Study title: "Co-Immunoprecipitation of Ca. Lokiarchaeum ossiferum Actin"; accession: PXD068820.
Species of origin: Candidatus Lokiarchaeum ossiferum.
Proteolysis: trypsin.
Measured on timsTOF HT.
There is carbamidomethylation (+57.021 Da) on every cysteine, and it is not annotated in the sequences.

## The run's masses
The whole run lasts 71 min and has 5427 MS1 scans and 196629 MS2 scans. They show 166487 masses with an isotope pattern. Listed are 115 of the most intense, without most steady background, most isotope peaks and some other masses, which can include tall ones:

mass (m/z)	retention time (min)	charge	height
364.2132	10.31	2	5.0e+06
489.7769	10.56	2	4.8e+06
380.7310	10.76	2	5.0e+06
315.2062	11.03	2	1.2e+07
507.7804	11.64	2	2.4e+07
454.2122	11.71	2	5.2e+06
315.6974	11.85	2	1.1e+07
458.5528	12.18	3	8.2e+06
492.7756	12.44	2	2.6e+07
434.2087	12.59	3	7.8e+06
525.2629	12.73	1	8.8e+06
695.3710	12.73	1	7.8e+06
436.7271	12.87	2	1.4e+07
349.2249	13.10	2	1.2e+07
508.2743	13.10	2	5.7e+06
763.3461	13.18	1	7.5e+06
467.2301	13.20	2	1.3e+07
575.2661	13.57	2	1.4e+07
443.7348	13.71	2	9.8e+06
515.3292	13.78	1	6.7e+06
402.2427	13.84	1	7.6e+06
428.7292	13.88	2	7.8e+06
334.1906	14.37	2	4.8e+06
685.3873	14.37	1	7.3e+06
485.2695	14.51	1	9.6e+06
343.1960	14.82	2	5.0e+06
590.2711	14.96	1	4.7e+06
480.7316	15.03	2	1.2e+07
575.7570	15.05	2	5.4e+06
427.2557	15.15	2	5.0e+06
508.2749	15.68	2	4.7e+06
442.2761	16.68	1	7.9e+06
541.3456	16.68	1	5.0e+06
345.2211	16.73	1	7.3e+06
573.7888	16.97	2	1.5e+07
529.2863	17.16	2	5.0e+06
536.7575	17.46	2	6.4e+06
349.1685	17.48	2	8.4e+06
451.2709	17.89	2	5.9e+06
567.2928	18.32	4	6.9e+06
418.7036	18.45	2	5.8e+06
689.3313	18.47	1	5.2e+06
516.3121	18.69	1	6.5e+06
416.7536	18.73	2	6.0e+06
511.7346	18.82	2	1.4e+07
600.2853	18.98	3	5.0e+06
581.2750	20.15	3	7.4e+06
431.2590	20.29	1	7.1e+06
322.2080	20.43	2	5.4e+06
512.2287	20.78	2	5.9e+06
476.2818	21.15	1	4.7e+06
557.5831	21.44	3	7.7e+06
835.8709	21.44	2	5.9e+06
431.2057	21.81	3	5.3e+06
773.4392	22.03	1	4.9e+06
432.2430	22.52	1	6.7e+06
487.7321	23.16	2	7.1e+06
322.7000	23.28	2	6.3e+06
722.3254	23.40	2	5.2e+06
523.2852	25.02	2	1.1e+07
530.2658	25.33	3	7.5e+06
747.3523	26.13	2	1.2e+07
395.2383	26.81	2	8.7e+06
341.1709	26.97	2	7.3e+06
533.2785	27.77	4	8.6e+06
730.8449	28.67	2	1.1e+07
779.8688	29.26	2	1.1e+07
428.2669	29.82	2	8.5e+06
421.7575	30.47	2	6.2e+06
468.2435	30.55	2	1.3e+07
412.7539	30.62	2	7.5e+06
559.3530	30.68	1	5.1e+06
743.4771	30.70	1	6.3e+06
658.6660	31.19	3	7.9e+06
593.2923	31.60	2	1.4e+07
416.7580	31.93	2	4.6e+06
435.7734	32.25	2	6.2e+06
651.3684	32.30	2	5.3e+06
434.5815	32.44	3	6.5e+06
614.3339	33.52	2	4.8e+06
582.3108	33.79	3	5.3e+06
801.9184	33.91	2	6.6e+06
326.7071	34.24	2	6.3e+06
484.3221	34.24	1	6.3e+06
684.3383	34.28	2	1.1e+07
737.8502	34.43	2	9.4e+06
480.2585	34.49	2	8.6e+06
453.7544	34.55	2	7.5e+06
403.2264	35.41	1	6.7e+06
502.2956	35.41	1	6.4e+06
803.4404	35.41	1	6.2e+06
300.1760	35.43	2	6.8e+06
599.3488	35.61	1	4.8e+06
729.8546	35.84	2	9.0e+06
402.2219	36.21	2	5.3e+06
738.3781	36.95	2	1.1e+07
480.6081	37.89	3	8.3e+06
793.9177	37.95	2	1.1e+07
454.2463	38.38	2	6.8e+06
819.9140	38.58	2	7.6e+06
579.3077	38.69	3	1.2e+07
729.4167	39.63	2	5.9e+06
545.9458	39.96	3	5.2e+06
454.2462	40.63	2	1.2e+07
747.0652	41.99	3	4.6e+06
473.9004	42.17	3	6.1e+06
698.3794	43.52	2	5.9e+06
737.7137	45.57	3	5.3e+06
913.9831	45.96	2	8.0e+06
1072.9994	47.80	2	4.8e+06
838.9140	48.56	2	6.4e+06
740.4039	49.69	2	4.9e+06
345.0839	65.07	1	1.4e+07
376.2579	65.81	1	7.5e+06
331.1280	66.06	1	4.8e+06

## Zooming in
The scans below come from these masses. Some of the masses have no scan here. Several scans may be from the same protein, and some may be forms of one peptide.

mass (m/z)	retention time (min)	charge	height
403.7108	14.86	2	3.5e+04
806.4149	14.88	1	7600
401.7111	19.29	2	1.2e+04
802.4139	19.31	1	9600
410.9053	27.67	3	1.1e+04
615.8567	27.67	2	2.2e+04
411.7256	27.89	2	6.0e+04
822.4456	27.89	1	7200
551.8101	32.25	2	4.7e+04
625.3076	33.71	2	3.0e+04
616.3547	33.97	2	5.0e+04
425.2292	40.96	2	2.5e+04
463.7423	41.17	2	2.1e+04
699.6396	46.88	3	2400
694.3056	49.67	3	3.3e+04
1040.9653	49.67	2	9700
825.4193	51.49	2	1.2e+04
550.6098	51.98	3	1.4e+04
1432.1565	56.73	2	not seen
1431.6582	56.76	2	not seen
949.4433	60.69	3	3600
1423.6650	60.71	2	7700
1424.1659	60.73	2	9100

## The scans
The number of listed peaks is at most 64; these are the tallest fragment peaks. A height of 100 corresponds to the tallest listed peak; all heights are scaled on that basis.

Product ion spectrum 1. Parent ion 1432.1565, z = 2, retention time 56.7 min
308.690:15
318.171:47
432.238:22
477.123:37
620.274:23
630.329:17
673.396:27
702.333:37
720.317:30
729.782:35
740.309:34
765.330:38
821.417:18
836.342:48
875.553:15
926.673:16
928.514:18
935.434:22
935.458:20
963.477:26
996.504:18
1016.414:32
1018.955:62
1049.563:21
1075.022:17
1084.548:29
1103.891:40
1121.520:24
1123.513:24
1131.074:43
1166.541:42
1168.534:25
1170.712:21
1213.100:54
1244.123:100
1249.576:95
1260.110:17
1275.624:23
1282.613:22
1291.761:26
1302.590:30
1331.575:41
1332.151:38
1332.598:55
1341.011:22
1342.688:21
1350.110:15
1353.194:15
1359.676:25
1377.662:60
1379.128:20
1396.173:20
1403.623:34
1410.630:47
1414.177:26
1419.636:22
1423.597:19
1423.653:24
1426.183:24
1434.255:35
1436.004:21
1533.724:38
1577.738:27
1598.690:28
Candidate: SGSDAISFGIGQ(+0.98)PDFTSPDYM(+15.99)NDAIIK (long shot) / SGSDAISFGIGQPDFTSPDYM(+15.99)NDAIIK with an M+1 precursor (long shot)
Either deamidation, or the instrument picked a heavier isotope.
From: Aromatic-amino-acid aminotransferase 2 (NEF87_002444, A0ABY6HUD6), if the peptide is right
Assignments (top candidate):
673.40 → y_6
1282.61 → y_11
935.46 → b_10
1121.52 → b_12 +GQ(+0.98)
1423.65 → parent-NH3(2+)

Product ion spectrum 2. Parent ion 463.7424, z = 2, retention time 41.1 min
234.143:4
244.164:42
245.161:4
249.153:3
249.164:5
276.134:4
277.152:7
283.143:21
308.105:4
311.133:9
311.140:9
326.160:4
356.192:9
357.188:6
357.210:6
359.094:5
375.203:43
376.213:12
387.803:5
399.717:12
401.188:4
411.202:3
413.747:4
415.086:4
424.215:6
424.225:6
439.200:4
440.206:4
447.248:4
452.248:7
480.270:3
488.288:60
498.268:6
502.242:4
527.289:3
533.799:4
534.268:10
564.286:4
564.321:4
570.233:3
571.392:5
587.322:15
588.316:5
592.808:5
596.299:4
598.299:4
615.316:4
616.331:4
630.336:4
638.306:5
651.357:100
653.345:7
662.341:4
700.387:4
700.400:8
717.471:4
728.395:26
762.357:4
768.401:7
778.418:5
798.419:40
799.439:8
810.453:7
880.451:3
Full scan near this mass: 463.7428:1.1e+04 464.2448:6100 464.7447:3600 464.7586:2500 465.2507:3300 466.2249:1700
Candidate: GAFYIMPK (near certain)
From: Aromatic-amino-acid aminotransferase 2 (NEF87_002444, A0ABY6HUD6)
Assignments:
244.16 → y_2 +PK
375.20 → y_3 +M
488.29 → y_4 +I
651.36 → y_5 +Y
798.42 → y_6 +F
399.72 → y_6(2+)
276.13 → b_3 +GAF
439.20 → b_4 +Y
534.27 → b_5-H2O
762.36 → b_7-H2O
411.20 → a_4
277.15 → internal YI
283.14 → internal FY-CO
311.14 → internal FY
424.23 → internal FYI

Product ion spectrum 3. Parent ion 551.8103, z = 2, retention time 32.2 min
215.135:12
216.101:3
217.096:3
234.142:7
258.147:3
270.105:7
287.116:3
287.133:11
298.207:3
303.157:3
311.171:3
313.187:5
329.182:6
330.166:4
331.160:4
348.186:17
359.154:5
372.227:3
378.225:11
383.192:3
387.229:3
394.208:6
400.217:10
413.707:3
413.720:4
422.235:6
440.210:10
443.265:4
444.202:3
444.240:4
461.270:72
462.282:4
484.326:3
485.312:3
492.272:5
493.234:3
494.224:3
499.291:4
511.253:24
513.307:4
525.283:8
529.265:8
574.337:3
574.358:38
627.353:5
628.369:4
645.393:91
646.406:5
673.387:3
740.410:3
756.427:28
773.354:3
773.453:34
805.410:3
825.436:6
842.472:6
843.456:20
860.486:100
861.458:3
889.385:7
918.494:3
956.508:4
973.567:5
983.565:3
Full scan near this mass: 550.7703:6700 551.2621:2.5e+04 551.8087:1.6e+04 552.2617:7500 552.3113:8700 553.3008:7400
Candidate: ELSQAILNSK (near certain)
From: Aromatic-amino-acid aminotransferase 2 (NEF87_002444, A0ABY6HUD6)
Assignments:
234.14 → y_2 +SK
348.19 → y_3 +N
461.27 → y_4 +L
574.36 → y_5 +I
645.39 → y_6 +A
773.45 → y_7 +Q
387.23 → y_7(2+)
860.49 → y_8 +S
973.57 → y_9 +L
330.17 → b_3 +ELS
529.27 → b_5 +QA
956.51 → b_9
331.16 → y_3-NH3
443.27 → y_4-H2O
444.24 → y_4-NH3
628.37 → y_6-NH3
756.43 → y_7-NH3
378.23 → y_7-H2O(2+)
842.47 → y_8-H2O
843.46 → y_8-NH3
422.24 → y_8-NH3(2+)
440.21 → b_4-H2O
511.25 → b_5-H2O
215.14 → a_2
287.13 → internal SQA
311.17 → internal LSQ-H2O
313.19 → internal QAI
329.18 → internal LSQ
400.22 → internal LSQA

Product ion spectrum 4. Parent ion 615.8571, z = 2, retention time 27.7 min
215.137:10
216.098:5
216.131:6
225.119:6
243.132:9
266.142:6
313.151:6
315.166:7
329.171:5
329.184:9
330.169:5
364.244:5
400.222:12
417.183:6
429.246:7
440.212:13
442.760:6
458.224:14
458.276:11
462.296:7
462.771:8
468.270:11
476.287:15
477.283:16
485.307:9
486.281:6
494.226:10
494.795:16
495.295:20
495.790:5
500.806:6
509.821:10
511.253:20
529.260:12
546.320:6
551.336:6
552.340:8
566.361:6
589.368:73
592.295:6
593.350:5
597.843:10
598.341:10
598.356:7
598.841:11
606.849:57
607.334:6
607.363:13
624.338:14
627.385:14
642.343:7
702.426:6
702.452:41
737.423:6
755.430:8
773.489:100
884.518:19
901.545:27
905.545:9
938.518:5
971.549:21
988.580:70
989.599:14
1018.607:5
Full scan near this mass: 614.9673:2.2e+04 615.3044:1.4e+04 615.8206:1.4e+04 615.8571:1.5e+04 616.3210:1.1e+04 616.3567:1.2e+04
Against scan 3, the neutral mass is about 128.09 Da heavier. Recurring here: that scan's b_3 and b_5. Moved by the same mass: scan 3's y_3 to 476.29 (y_4 here), y_4 to 589.37 (y_5 here), y_5 to 702.45 (y_6 here), y_6 to 773.49 (y_7 here), y_7 to 901.55 (y_8 here).
Candidate: ELSQAILNSKK (near certain)
From: Aromatic-amino-acid aminotransferase 2 (NEF87_002444, A0ABY6HUD6)
Assignments:
476.29 → y_4
589.37 → y_5 +L
702.45 → y_6 +I
773.49 → y_7 +A
901.55 → y_8 +Q
988.58 → y_9 +S
494.80 → y_9(2+)
551.34 → y_10(2+) +L
243.13 → b_2 +EL
330.17 → b_3 +S
458.22 → b_4 +Q
529.26 → b_5 +A
642.34 → b_6 +I
755.43 → b_7 +L
458.28 → y_4-H2O
884.52 → y_8-NH3
442.76 → y_8-NH3(2+)
971.55 → y_9-NH3
486.28 → y_9-NH3(2+)
440.21 → b_4-H2O
511.25 → b_5-H2O
624.34 → b_6-H2O
737.42 → b_7-H2O
215.14 → a_2
606.85 → parent-H2O(2+)
607.33 → parent-NH3(2+)
216.10 → internal SQ
315.17 → internal LNS
329.18 → internal LSQ
400.22 → internal LSQA

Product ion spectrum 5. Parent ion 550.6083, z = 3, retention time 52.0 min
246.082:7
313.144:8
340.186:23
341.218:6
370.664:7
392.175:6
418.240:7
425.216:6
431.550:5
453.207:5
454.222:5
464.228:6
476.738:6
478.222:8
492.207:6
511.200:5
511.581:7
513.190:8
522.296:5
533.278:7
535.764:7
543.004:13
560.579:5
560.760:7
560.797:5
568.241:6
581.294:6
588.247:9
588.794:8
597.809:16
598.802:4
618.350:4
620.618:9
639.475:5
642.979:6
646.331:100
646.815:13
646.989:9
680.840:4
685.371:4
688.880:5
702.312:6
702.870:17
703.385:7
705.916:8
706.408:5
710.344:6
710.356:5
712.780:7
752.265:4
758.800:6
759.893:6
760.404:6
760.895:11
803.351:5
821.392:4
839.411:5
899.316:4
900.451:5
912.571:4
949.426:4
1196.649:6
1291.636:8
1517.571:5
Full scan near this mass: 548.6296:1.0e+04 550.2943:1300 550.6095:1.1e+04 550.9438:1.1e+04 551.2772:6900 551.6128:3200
Candidate: MNIPEIIEEYDRK (near certain)
From: Aromatic-amino-acid aminotransferase 2 (NEF87_002444, A0ABY6HUD6)
Assignments:
418.24 → y_3 +DRK
581.29 → y_4 +Y
710.34 → y_5 +E
476.74 → y_7(2+) +IE
533.28 → y_8(2+) +I
597.81 → y_9(2+) +E
1291.64 → y_10 +P
646.33 → y_10(2+)
702.87 → y_11(2+) +I
759.89 → y_12(2+) +N
821.39 → y_6-H2O
588.79 → y_9-H2O(2+)
568.24 → b_5-NH3
340.19 → internal IPE

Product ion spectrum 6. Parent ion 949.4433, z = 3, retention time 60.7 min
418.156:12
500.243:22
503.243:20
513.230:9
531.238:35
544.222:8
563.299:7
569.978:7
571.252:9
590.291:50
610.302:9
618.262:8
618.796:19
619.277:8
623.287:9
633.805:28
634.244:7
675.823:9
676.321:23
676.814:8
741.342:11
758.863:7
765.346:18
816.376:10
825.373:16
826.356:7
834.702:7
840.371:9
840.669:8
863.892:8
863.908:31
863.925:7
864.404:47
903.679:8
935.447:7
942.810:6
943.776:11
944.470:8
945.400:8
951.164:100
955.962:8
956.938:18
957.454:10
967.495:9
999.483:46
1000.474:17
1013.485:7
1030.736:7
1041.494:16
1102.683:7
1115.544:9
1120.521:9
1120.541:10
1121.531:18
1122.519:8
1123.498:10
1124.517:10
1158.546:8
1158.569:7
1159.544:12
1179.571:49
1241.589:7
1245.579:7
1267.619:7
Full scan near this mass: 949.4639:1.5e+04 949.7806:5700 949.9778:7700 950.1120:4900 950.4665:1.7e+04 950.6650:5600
Candidate: SGSDAISFGIGQPDFTSPDYMNDAIIK (very likely)
From: Aromatic-amino-acid aminotransferase 2 (NEF87_002444, A0ABY6HUD6)
Assignments:
967.50 → y_8
1179.57 → y_10 +PD
590.29 → y_10(2+)
633.81 → y_11(2+) +S
863.91 → y_15(2+)
1041.49 → y_19(2+)
1158.55 → y_21(2+) +SF
418.16 → b_5
531.24 → b_6 +I
618.26 → b_7 +S
765.35 → b_8 +F
935.45 → b_10 +GI
1120.52 → b_12 +GQ
675.82 → y_12-NH3(2+)
1241.59 → y_23-H2O(2+)
513.23 → b_6-H2O
503.24 → a_6
943.78 → parent-NH3(3+)
864.40 → y_15(2+) M+1

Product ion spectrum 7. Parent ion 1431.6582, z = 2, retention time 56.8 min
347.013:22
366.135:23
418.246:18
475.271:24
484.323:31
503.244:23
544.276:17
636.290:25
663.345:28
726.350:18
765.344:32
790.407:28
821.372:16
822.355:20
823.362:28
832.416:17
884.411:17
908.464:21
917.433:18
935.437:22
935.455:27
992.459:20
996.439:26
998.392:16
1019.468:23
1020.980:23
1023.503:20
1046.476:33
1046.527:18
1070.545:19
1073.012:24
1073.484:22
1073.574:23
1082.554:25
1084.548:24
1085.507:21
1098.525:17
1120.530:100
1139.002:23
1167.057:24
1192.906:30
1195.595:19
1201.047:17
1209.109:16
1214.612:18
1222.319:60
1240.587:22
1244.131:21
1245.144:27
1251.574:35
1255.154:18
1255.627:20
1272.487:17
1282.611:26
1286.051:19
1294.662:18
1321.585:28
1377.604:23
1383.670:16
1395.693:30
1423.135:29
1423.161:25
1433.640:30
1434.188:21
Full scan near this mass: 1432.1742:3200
Relative to scan 6, this peptide measures about 15.99 Da heavier. Shared peaks include that scan's b_8, b_10 and b_12.
Candidate: SGSDAISFGIGQPDFTSPDYM(+15.99)NDAIIK (very likely)
From: Aromatic-amino-acid aminotransferase 2 (NEF87_002444, A0ABY6HUD6)
Assignments:
1098.53 → y_9
1282.61 → y_11 +SP
1383.67 → y_12 +T
823.36 → y_14(2+) +DF
1020.98 → y_18(2+)
765.34 → b_8
822.36 → b_9 +G
935.46 → b_10 +I
992.46 → b_11 +G
1120.53 → b_12 +Q
917.43 → b_10-H2O
1423.14 → parent-NH3(2+)

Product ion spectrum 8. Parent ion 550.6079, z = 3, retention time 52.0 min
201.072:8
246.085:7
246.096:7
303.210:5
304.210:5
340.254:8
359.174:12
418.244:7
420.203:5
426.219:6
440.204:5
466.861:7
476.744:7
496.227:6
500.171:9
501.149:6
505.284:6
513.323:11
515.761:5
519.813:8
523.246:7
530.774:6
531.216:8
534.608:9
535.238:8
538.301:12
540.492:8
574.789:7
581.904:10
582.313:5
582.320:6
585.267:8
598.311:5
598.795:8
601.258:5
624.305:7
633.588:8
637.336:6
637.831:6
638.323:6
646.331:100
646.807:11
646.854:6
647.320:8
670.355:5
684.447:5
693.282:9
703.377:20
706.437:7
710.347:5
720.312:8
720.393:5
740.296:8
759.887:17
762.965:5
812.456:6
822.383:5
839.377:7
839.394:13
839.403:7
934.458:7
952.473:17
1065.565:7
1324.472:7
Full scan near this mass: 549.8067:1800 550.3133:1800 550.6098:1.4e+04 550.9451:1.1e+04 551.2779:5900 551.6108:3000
Same precursor as scan 5 and at about the same time. Shared peaks include scan 5's y_3, y_5, y_7(2+), y_10(2+) and y_12(2+).
Candidate: MNIPEIIEEYDRK (near certain)
From: Aromatic-amino-acid aminotransferase 2 (NEF87_002444, A0ABY6HUD6)
Assignments:
303.21 → y_2 +RK
418.24 → y_3 +D
710.35 → y_5 +EY
839.39 → y_6 +E
420.20 → y_6(2+)
952.47 → y_7 +I
476.74 → y_7(2+)
1065.57 → y_8 +I
646.33 → y_10(2+) +PE
759.89 → y_12(2+) +NI
359.17 → b_3 +MNI
585.27 → b_5 +PE
934.46 → y_7-H2O
637.34 → y_10-H2O(2+)
535.24 → internal IEEY
582.31 → internal PEIIE

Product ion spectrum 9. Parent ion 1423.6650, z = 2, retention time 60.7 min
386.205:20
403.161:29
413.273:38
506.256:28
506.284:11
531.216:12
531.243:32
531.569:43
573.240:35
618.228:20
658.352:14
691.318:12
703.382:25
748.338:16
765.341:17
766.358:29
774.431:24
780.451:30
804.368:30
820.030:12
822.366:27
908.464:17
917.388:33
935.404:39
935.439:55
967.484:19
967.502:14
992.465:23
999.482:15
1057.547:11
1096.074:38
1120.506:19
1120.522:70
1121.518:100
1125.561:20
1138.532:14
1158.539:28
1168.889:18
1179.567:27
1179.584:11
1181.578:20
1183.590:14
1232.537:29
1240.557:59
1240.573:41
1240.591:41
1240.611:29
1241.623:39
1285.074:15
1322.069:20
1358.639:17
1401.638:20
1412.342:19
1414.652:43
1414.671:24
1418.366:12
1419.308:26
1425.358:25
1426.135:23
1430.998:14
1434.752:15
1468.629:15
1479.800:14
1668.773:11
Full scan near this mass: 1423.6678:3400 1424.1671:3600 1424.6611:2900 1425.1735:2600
The same neutral mass as scan 6, in a different charge state and at about the same time. Recurring here: scan 6's b_6, b_8, b_10, b_12, y_8, y_10 and y_21(2+).
Candidate: SGSDAISFGIGQPDFTSPDYMNDAIIK (very likely)
From: Aromatic-amino-acid aminotransferase 2 (NEF87_002444, A0ABY6HUD6)
Assignments:
967.48 → y_8
1179.57 → y_10 +PD
1158.54 → y_21(2+)
531.24 → b_6
765.34 → b_8 +SF
822.37 → b_9 +G
935.44 → b_10 +I
992.47 → b_11 +G
1120.52 → b_12 +Q
1241.62 → y_23-H2O(2+)
804.37 → b_9-H2O
1414.65 → parent-H2O(2+)

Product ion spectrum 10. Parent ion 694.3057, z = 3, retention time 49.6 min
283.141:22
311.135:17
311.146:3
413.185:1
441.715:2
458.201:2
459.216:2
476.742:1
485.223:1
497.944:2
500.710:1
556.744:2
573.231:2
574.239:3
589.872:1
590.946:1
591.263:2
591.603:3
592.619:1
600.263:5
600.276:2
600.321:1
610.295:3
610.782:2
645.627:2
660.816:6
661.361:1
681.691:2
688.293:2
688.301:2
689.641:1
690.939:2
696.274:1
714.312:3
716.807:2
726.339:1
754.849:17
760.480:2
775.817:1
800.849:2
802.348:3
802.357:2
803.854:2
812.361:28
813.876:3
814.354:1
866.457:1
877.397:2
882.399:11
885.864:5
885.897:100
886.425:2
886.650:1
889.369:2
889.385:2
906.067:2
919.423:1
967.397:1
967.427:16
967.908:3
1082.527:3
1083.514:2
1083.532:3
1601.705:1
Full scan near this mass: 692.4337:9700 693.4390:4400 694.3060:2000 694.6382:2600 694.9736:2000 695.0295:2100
Candidate: FYFDGMTHISPASYEGMK (near certain)
From: Aromatic-amino-acid aminotransferase 2 (NEF87_002444, A0ABY6HUD6)
Assignments:
714.31 → y_6
882.40 → y_8 +PA
485.22 → y_9(2+) +S
1082.53 → y_10 +I
610.30 → y_11(2+) +H
660.82 → y_12(2+) +T
726.34 → y_13(2+) +M
754.85 → y_14(2+) +G
812.36 → y_15(2+) +D
885.90 → y_16(2+) +F
967.43 → y_17(2+) +Y
311.14 → b_2 +FY
458.20 → b_3 +F
573.23 → b_4 +D
556.74 → b_9(2+)
600.26 → b_10(2+) +S
967.91 → b_17(2+)
803.85 → y_15-NH3(2+)
877.40 → y_16-NH3(2+)
591.26 → b_10-H2O(2+)
283.14 → a_2
688.30 → parent-H2O(3+)
1083.53 → y_10 M+1

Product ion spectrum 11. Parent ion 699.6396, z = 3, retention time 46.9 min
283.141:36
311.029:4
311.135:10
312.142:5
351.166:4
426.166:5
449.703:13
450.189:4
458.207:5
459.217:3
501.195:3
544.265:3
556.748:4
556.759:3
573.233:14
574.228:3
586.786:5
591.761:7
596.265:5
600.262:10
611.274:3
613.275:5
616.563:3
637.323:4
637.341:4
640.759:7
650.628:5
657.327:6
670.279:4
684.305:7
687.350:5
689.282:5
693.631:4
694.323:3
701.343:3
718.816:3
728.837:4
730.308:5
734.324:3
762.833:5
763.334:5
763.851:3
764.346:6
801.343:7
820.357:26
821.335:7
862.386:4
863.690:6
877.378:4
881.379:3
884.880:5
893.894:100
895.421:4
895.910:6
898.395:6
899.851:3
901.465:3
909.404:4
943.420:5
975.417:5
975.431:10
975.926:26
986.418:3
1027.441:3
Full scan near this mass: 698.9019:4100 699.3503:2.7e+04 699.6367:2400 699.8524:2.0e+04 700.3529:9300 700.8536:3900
Against scan 10, the neutral mass is about 16.00 Da heavier. Shared peaks include scan 10's b_2, b_3, b_4, b_9(2+) and b_10(2+). Shifted by that mass, divided by the ion's charge: scan 10's y_6 to 730.31, y_8 to 898.40, y_13(2+) to 734.32, y_14(2+) to 762.83, y_15(2+) to 820.36.
Candidate: FYFDGMTHISPASYEGM(+15.99)K (near certain)
From: Aromatic-amino-acid aminotransferase 2 (NEF87_002444, A0ABY6HUD6)
Assignments:
351.17 → y_3 +GM(+15.99)K
730.31 → y_6 +SYE
801.34 → y_7 +A
898.40 → y_8 +P
449.70 → y_8(2+)
734.32 → y_13(2+)
762.83 → y_14(2+) +G
820.36 → y_15(2+) +D
893.89 → y_16(2+) +F
596.27 → y_16(3+)
975.43 → y_17(2+) +Y
311.14 → b_2 +FY
458.21 → b_3 +F
573.23 → b_4 +D
556.75 → b_9(2+)
600.26 → b_10(2+) +S
684.31 → b_12(2+) +PA
881.38 → y_8-NH3
884.88 → y_16-H2O(2+)
943.42 → y_17-CH4SO(2+)
718.82 → b_13-H2O(2+)
283.14 → a_2
693.63 → parent-H2O(3+)
426.17 → internal YFD
763.33 → y_14(2+) M+1

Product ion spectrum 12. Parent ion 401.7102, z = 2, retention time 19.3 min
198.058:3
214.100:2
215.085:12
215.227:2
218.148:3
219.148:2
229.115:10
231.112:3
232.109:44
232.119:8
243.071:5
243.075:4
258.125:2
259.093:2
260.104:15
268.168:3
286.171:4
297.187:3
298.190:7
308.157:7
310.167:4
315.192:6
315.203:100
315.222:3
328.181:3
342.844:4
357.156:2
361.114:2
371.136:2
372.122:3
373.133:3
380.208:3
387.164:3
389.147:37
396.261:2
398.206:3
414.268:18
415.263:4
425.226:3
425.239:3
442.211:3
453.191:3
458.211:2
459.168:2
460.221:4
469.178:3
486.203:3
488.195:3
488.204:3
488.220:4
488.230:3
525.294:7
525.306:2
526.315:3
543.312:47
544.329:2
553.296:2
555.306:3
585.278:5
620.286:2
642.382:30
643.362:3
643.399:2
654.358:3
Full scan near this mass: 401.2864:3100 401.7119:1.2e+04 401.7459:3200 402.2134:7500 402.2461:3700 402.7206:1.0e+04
Candidate: CVEVPAK (near certain)
From: Aromatic-amino-acid aminotransferase 2 (NEF87_002444, A0ABY6HUD6)
Assignments:
218.15 → y_2 +AK
315.20 → y_3 +P
414.27 → y_4 +V
543.31 → y_5 +E
642.38 → y_6 +V
260.10 → b_2 +CV
389.15 → b_3 +E
488.22 → b_4 +V
585.28 → b_5 +P
396.26 → y_4-H2O
525.31 → y_5-H2O
371.14 → b_3-H2O
232.11 → a_2
460.22 → a_4
425.24 → internal VEVP

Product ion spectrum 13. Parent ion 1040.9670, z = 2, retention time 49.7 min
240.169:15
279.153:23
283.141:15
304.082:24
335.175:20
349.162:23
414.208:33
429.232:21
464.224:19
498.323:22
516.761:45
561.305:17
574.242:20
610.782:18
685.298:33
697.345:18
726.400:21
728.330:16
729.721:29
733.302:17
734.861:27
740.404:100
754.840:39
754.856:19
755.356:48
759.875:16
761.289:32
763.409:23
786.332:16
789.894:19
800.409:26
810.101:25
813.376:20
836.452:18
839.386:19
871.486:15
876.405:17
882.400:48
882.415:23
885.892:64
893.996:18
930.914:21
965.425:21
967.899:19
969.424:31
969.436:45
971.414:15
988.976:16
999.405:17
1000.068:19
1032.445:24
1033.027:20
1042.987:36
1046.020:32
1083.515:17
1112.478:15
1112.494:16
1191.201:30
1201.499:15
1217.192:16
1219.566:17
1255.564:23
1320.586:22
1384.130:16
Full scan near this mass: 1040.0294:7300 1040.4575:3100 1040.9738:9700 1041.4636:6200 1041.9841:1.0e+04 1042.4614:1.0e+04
Same neutral mass as scan 10, in a different charge state and at about the same time. Recurring here: that scan's b_17(2+), y_8, y_14(2+) and y_16(2+).
Candidate: FYFDGMTHISPASYEGMK (near certain)
From: Aromatic-amino-acid aminotransferase 2 (NEF87_002444, A0ABY6HUD6)
Assignments:
335.18 → y_3 +GMK
464.22 → y_4 +E
882.40 → y_8
969.44 → y_9 +S
1219.57 → y_11 +HI
754.84 → y_14(2+) +GMT
885.89 → y_16(2+) +FD
761.29 → b_6
999.41 → b_8 +TH
1112.49 → b_9 +I
967.90 → b_17(2+)
283.14 → a_2
733.30 → a_6
1032.45 → parent-NH3(2+)

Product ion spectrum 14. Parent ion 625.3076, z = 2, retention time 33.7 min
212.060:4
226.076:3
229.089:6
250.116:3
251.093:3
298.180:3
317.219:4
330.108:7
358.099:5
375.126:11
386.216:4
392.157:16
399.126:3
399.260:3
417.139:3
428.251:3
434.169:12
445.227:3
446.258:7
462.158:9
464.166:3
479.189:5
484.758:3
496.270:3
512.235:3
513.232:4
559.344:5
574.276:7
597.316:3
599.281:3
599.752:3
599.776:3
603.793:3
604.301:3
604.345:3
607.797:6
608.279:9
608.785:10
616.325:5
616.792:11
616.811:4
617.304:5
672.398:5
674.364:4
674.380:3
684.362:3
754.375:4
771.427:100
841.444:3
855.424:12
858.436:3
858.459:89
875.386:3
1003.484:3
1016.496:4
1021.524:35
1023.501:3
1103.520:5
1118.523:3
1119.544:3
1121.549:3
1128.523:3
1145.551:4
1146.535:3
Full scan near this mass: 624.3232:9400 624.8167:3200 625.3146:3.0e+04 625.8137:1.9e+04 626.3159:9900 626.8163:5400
Candidate: NNYSPDIEGIK (near certain)
From: Aromatic-amino-acid aminotransferase 2 (NEF87_002444, A0ABY6HUD6)
Assignments:
317.22 → y_3 +GIK
446.26 → y_4 +E
559.34 → y_5 +I
674.38 → y_6 +D
771.43 → y_7 +P
386.22 → y_7(2+)
858.46 → y_8 +S
1021.52 → y_9 +Y
392.16 → b_3 +NNY
479.19 → b_4 +S
428.25 → y_4-H2O
375.13 → b_3-NH3
462.16 → b_4-NH3
616.79 → parent-NH3(2+)
512.24 → internal PDIEG

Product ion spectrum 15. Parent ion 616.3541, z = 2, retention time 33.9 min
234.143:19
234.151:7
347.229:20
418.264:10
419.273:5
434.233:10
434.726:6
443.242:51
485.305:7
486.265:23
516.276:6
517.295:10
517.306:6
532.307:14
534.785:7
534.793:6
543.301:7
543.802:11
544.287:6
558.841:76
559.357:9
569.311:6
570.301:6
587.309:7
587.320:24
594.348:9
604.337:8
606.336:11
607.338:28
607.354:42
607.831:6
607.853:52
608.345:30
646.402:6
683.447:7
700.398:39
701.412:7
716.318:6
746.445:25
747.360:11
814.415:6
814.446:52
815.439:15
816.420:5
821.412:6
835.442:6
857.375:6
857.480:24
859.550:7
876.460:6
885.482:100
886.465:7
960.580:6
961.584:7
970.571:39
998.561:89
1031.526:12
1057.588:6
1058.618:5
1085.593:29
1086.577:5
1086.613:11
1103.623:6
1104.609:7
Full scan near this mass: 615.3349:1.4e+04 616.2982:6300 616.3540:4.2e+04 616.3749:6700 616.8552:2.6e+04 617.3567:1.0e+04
Candidate: DRTITLNALSK (near certain)
From: Aromatic-amino-acid aminotransferase 2 (NEF87_002444, A0ABY6HUD6)
Assignments:
234.14 → y_2 +SK
347.23 → y_3 +L
418.26 → y_4 +A
532.31 → y_5 +N
746.45 → y_7 +TL
960.58 → y_9 +TI
558.84 → y_10(2+) +R
486.27 → b_4
587.32 → b_5 +T
700.40 → b_6 +L
814.45 → b_7 +N
885.48 → b_8 +A
443.24 → b_8(2+)
998.56 → b_9 +L
1085.59 → b_10 +S
543.30 → b_10(2+)
569.31 → b_5-H2O
434.23 → b_8-H2O(2+)
434.73 → b_8-NH3(2+)
534.79 → b_10-NH3(2+)
857.48 → a_8
970.57 → a_9
607.35 → parent-H2O(2+)
607.83 → parent-NH3(2+)
607.85 → parent-H2O(2+) M+1
961.58 → y_9 M+1

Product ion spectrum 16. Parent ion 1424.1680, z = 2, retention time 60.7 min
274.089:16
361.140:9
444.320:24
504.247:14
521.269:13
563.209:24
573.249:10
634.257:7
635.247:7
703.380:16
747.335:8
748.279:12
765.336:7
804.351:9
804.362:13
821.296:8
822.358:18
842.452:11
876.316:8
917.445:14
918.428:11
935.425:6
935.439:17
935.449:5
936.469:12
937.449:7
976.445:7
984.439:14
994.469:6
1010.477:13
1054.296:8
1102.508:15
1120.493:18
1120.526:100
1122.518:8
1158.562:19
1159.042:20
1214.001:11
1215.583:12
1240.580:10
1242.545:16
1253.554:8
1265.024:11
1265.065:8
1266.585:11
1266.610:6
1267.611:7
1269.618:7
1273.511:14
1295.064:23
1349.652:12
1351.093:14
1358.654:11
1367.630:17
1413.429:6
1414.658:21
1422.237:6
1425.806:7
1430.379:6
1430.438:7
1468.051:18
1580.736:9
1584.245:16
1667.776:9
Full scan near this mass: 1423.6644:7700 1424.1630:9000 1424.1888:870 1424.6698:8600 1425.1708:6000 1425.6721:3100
Candidate: SGSDAISFGIGQPDFTSPDYMNDAIIK with an M+1 precursor (very likely)
From: Aromatic-amino-acid aminotransferase 2 (NEF87_002444, A0ABY6HUD6)
Assignments:
444.32 → y_4
1266.61 → y_11
1367.63 → y_12 +T
1158.56 → y_21(2+)
765.34 → b_8
822.36 → b_9 +G
935.45 → b_10 +I
1120.53 → b_12 +GQ
1580.74 → b_16
1667.78 → b_17 +S
1349.65 → y_12-H2O
747.34 → b_8-H2O
804.35 → b_9-H2O
917.45 → b_10-H2O
1102.51 → b_12-H2O
1414.66 → parent-H2O(2+)
1267.61 → y_11 M+1

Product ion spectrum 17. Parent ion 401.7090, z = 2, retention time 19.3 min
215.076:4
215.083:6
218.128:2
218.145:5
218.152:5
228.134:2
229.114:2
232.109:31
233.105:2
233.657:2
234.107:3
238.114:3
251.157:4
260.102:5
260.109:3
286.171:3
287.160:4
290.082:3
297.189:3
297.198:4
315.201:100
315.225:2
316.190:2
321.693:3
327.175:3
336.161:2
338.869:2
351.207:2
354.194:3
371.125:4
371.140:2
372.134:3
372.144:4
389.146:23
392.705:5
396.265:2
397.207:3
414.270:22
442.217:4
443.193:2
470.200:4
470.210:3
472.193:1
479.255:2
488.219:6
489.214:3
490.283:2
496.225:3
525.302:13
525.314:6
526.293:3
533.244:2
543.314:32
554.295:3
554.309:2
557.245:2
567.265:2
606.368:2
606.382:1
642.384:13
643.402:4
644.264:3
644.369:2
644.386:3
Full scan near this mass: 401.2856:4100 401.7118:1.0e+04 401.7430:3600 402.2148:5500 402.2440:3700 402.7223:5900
The same precursor as scan 12 and at about the same time. Recurring here: that scan's b_2, b_3, b_4, y_2, y_3, y_4, y_5 and y_6.
Candidate: CVEVPAK (near certain)
From: Aromatic-amino-acid aminotransferase 2 (NEF87_002444, A0ABY6HUD6)
Assignments:
218.15 → y_2 +AK
315.20 → y_3 +P
414.27 → y_4 +V
543.31 → y_5 +E
642.38 → y_6 +V
321.69 → y_6(2+)
260.11 → b_2 +CV
389.15 → b_3 +E
488.22 → b_4 +V
525.30 → y_5-H2O
526.29 → y_5-NH3
371.14 → b_3-H2O
470.21 → b_4-H2O
567.27 → b_5-H2O
232.11 → a_2
392.71 → parent-H2O(2+)
397.21 → internal EVPA

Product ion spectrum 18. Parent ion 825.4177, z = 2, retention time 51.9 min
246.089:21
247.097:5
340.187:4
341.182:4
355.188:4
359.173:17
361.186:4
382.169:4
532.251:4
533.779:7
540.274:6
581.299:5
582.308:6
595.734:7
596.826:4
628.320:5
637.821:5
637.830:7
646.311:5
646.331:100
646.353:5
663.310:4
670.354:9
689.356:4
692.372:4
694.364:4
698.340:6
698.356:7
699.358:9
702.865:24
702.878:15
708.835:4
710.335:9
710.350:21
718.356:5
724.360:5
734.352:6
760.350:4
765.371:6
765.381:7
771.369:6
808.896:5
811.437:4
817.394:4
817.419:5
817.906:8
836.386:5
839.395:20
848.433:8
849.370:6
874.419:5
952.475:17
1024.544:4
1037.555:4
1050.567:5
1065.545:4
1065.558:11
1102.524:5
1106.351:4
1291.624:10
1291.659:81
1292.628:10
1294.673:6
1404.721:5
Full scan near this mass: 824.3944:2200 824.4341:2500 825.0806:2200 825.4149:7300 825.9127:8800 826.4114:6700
The same neutral mass as scan 5, in a different charge state and at about the same time. Recurring here: that scan's y_4, y_5, y_10, y_10(2+) and y_11(2+).
Candidate: MNIPEIIEEYDRK (near certain)
From: Aromatic-amino-acid aminotransferase 2 (NEF87_002444, A0ABY6HUD6)
Assignments:
581.30 → y_4
710.35 → y_5 +E
839.40 → y_6 +E
952.48 → y_7 +I
1065.56 → y_8 +I
1291.66 → y_10 +PE
646.33 → y_10(2+)
1404.72 → y_11 +I
702.88 → y_11(2+)
246.09 → b_2 +MN
359.17 → b_3 +I
698.36 → b_6 +PEI
811.44 → b_7 +I
637.82 → y_10-NH3(2+)
694.36 → y_11-NH3(2+)
340.19 → internal IPE

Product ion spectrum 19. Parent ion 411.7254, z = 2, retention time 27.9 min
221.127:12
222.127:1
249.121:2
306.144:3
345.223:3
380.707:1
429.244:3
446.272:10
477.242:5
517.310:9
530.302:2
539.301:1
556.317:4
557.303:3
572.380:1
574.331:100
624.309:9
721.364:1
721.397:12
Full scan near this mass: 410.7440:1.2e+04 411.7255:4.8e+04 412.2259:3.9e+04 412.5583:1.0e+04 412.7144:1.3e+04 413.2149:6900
Candidate: TFGATGLR (near certain)
From: Aromatic-amino-acid aminotransferase 2 (NEF87_002444, A0ABY6HUD6)
Assignments:
345.22 → y_3 +GLR
446.27 → y_4 +T
517.31 → y_5 +A
574.33 → y_6 +G
721.40 → y_7 +F
249.12 → b_2 +TF
306.14 → b_3 +G
429.24 → y_4-NH3
556.32 → y_6-H2O
557.30 → y_6-NH3
221.13 → a_2

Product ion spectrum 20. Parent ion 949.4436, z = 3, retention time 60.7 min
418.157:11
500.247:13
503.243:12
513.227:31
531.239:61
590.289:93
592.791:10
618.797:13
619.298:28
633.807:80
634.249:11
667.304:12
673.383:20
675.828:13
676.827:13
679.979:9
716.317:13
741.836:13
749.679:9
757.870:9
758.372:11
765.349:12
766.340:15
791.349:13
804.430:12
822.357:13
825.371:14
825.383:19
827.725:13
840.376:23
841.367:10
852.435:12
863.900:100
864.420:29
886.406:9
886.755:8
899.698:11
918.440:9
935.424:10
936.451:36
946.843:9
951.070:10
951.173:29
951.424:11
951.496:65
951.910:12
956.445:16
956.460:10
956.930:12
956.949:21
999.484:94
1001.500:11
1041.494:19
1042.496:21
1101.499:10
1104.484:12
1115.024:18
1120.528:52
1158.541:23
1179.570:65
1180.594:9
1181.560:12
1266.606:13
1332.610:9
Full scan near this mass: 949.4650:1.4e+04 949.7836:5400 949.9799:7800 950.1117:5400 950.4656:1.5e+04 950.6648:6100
The same precursor as scan 6 and at about the same time. The peaks in common include that scan's b_8, b_12, y_10, y_10(2+), y_11(2+), y_15(2+), y_19(2+) and y_21(2+).
Candidate: SGSDAISFGIGQPDFTSPDYMNDAIIK (very likely)
From: Aromatic-amino-acid aminotransferase 2 (NEF87_002444, A0ABY6HUD6)
Assignments:
673.38 → y_6
804.43 → y_7 +M
1179.57 → y_10 +PDY
590.29 → y_10(2+)
1266.61 → y_11 +S
633.81 → y_11(2+)
757.87 → y_13(2+) +FT
863.90 → y_15(2+) +PD
956.45 → y_17(2+) +GQ
1041.49 → y_19(2+) +GI
1115.02 → y_20(2+) +F
1158.54 → y_21(2+) +S
418.16 → b_5
531.24 → b_6 +I
765.35 → b_8 +SF
822.36 → b_9 +G
1120.53 → b_12 +IGQ
1332.61 → b_14 +PD
675.83 → y_12-NH3(2+)
513.23 → b_6-H2O
503.24 → a_6
758.37 → y_13(2+) M+1
956.95 → y_17(2+) M+1

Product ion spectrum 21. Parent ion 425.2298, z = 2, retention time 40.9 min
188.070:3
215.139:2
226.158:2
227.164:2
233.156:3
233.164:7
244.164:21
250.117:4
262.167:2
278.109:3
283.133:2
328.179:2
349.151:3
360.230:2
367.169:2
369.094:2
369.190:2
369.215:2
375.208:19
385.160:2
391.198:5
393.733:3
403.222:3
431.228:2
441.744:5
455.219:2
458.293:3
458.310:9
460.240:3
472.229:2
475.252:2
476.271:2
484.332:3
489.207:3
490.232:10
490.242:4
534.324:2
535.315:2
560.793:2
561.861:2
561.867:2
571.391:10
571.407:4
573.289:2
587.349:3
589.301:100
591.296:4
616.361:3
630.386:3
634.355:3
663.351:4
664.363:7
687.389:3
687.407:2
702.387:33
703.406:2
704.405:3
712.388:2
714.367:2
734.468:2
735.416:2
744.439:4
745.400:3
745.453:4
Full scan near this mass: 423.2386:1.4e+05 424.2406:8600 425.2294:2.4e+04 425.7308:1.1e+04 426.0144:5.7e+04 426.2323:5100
Candidate: FIVDMPK (near certain)
From: Aromatic-amino-acid aminotransferase 2 (NEF87_002444, A0ABY6HUD6)
Assignments:
244.16 → y_2 +PK
375.21 → y_3 +M
490.23 → y_4 +D
589.30 → y_5 +V
702.39 → y_6 +I
360.23 → b_3 +FIV
475.25 → b_4 +D
472.23 → y_4-H2O
233.16 → a_2

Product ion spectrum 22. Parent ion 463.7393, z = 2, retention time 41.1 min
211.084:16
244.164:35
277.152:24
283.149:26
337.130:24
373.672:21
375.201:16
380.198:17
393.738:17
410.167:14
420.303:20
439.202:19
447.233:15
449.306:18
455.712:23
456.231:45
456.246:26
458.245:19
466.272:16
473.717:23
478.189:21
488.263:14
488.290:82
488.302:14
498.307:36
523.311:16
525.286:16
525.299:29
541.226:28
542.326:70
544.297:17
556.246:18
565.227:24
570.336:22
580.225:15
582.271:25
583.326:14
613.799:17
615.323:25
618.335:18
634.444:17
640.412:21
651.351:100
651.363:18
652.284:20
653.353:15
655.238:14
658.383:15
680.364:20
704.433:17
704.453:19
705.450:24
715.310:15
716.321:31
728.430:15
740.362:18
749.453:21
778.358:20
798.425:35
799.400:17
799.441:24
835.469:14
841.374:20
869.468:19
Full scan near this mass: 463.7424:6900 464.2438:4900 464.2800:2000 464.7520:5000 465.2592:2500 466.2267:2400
The same precursor as scan 2 and at about the same time. Shared peaks include that scan's b_4, y_2, y_3, y_4, y_5 and y_6.
Candidate: GAFYIMPK (near certain)
From: Aromatic-amino-acid aminotransferase 2 (NEF87_002444, A0ABY6HUD6)
Assignments:
244.16 → y_2 +PK
375.20 → y_3 +M
488.29 → y_4 +I
651.35 → y_5 +Y
798.43 → y_6 +F
869.47 → y_7 +A
439.20 → b_4

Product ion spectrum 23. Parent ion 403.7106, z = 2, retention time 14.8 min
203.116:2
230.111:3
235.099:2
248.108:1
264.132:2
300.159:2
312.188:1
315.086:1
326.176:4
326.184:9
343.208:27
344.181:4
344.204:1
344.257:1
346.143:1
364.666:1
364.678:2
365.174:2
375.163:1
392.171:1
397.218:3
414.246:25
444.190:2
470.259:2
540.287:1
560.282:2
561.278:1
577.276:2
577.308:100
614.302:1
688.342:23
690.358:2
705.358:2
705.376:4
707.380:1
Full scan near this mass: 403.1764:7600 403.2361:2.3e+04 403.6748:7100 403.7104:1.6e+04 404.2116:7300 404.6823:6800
Candidate: TQYAPAR (near certain)
From: Aromatic-amino-acid aminotransferase 2 (NEF87_002444, A0ABY6HUD6)
Assignments:
343.21 → y_3 +PAR
414.25 → y_4 +A
577.31 → y_5 +Y
705.38 → y_6 +Q
230.11 → b_2 +TQ
561.28 → b_5 +YAP
326.18 → y_3-NH3
397.22 → y_4-NH3
560.28 → y_5-NH3
688.34 → y_6-NH3
375.16 → b_3-H2O
614.30 → b_6-H2O

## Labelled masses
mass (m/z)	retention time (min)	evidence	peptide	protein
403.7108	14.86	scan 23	TQYAPAR	Aromatic-amino-acid aminotransferase 2 (A0ABY6HUD6)
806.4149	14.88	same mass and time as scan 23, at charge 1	TQYAPAR	Aromatic-amino-acid aminotransferase 2 (A0ABY6HUD6)
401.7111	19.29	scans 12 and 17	CVEVPAK	Aromatic-amino-acid aminotransferase 2 (A0ABY6HUD6)
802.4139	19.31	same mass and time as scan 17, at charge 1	CVEVPAK	Aromatic-amino-acid aminotransferase 2 (A0ABY6HUD6)
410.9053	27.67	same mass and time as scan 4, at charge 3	ELSQAILNSKK	Aromatic-amino-acid aminotransferase 2 (A0ABY6HUD6)
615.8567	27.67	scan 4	ELSQAILNSKK	Aromatic-amino-acid aminotransferase 2 (A0ABY6HUD6)
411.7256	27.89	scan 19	TFGATGLR	Aromatic-amino-acid aminotransferase 2 (A0ABY6HUD6)
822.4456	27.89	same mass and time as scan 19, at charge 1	TFGATGLR	Aromatic-amino-acid aminotransferase 2 (A0ABY6HUD6)
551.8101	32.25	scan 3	ELSQAILNSK	Aromatic-amino-acid aminotransferase 2 (A0ABY6HUD6)
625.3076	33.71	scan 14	NNYSPDIEGIK	Aromatic-amino-acid aminotransferase 2 (A0ABY6HUD6)
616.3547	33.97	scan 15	DRTITLNALSK	Aromatic-amino-acid aminotransferase 2 (A0ABY6HUD6)
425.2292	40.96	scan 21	FIVDMPK	Aromatic-amino-acid aminotransferase 2 (A0ABY6HUD6)
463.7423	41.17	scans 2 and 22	GAFYIMPK	Aromatic-amino-acid aminotransferase 2 (A0ABY6HUD6)
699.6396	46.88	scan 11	FYFDGMTHISPASYEGM(+15.99)K	Aromatic-amino-acid aminotransferase 2 (A0ABY6HUD6)
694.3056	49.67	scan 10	FYFDGMTHISPASYEGMK	Aromatic-amino-acid aminotransferase 2 (A0ABY6HUD6)
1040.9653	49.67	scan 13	FYFDGMTHISPASYEGMK	Aromatic-amino-acid aminotransferase 2 (A0ABY6HUD6)
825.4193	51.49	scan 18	MNIPEIIEEYDRK	Aromatic-amino-acid aminotransferase 2 (A0ABY6HUD6)
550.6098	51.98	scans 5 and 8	MNIPEIIEEYDRK	Aromatic-amino-acid aminotransferase 2 (A0ABY6HUD6)
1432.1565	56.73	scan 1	SGSDAISFGIGQ(+0.98)PDFTSPDYM(+15.99)NDAIIK (only a guess)	Aromatic-amino-acid aminotransferase 2 (A0ABY6HUD6), if the peptide is right
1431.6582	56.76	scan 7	SGSDAISFGIGQPDFTSPDYM(+15.99)NDAIIK	Aromatic-amino-acid aminotransferase 2 (A0ABY6HUD6)
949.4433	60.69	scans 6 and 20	SGSDAISFGIGQPDFTSPDYMNDAIIK	Aromatic-amino-acid aminotransferase 2 (A0ABY6HUD6)
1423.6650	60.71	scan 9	SGSDAISFGIGQPDFTSPDYMNDAIIK	Aromatic-amino-acid aminotransferase 2 (A0ABY6HUD6)
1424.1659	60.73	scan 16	SGSDAISFGIGQPDFTSPDYMNDAIIK with an M+1 precursor	Aromatic-amino-acid aminotransferase 2 (A0ABY6HUD6)

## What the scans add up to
- Scans 2, 3, 4, 5, 6, 7, 8, 9, 10, 11, 12, 13, 14, 15, 16, 17, 18, 19, 20, 21, 22 and 23: 12 peptides of Aromatic-amino-acid aminotransferase 2 (NEF87_002444, A0ABY6HUD6). These scans cover residues 3-13, 26-52, 59-65, 137-154, 205-241, 284-296 and 309-323 of its 389 residues. Scan 1 may belong here too.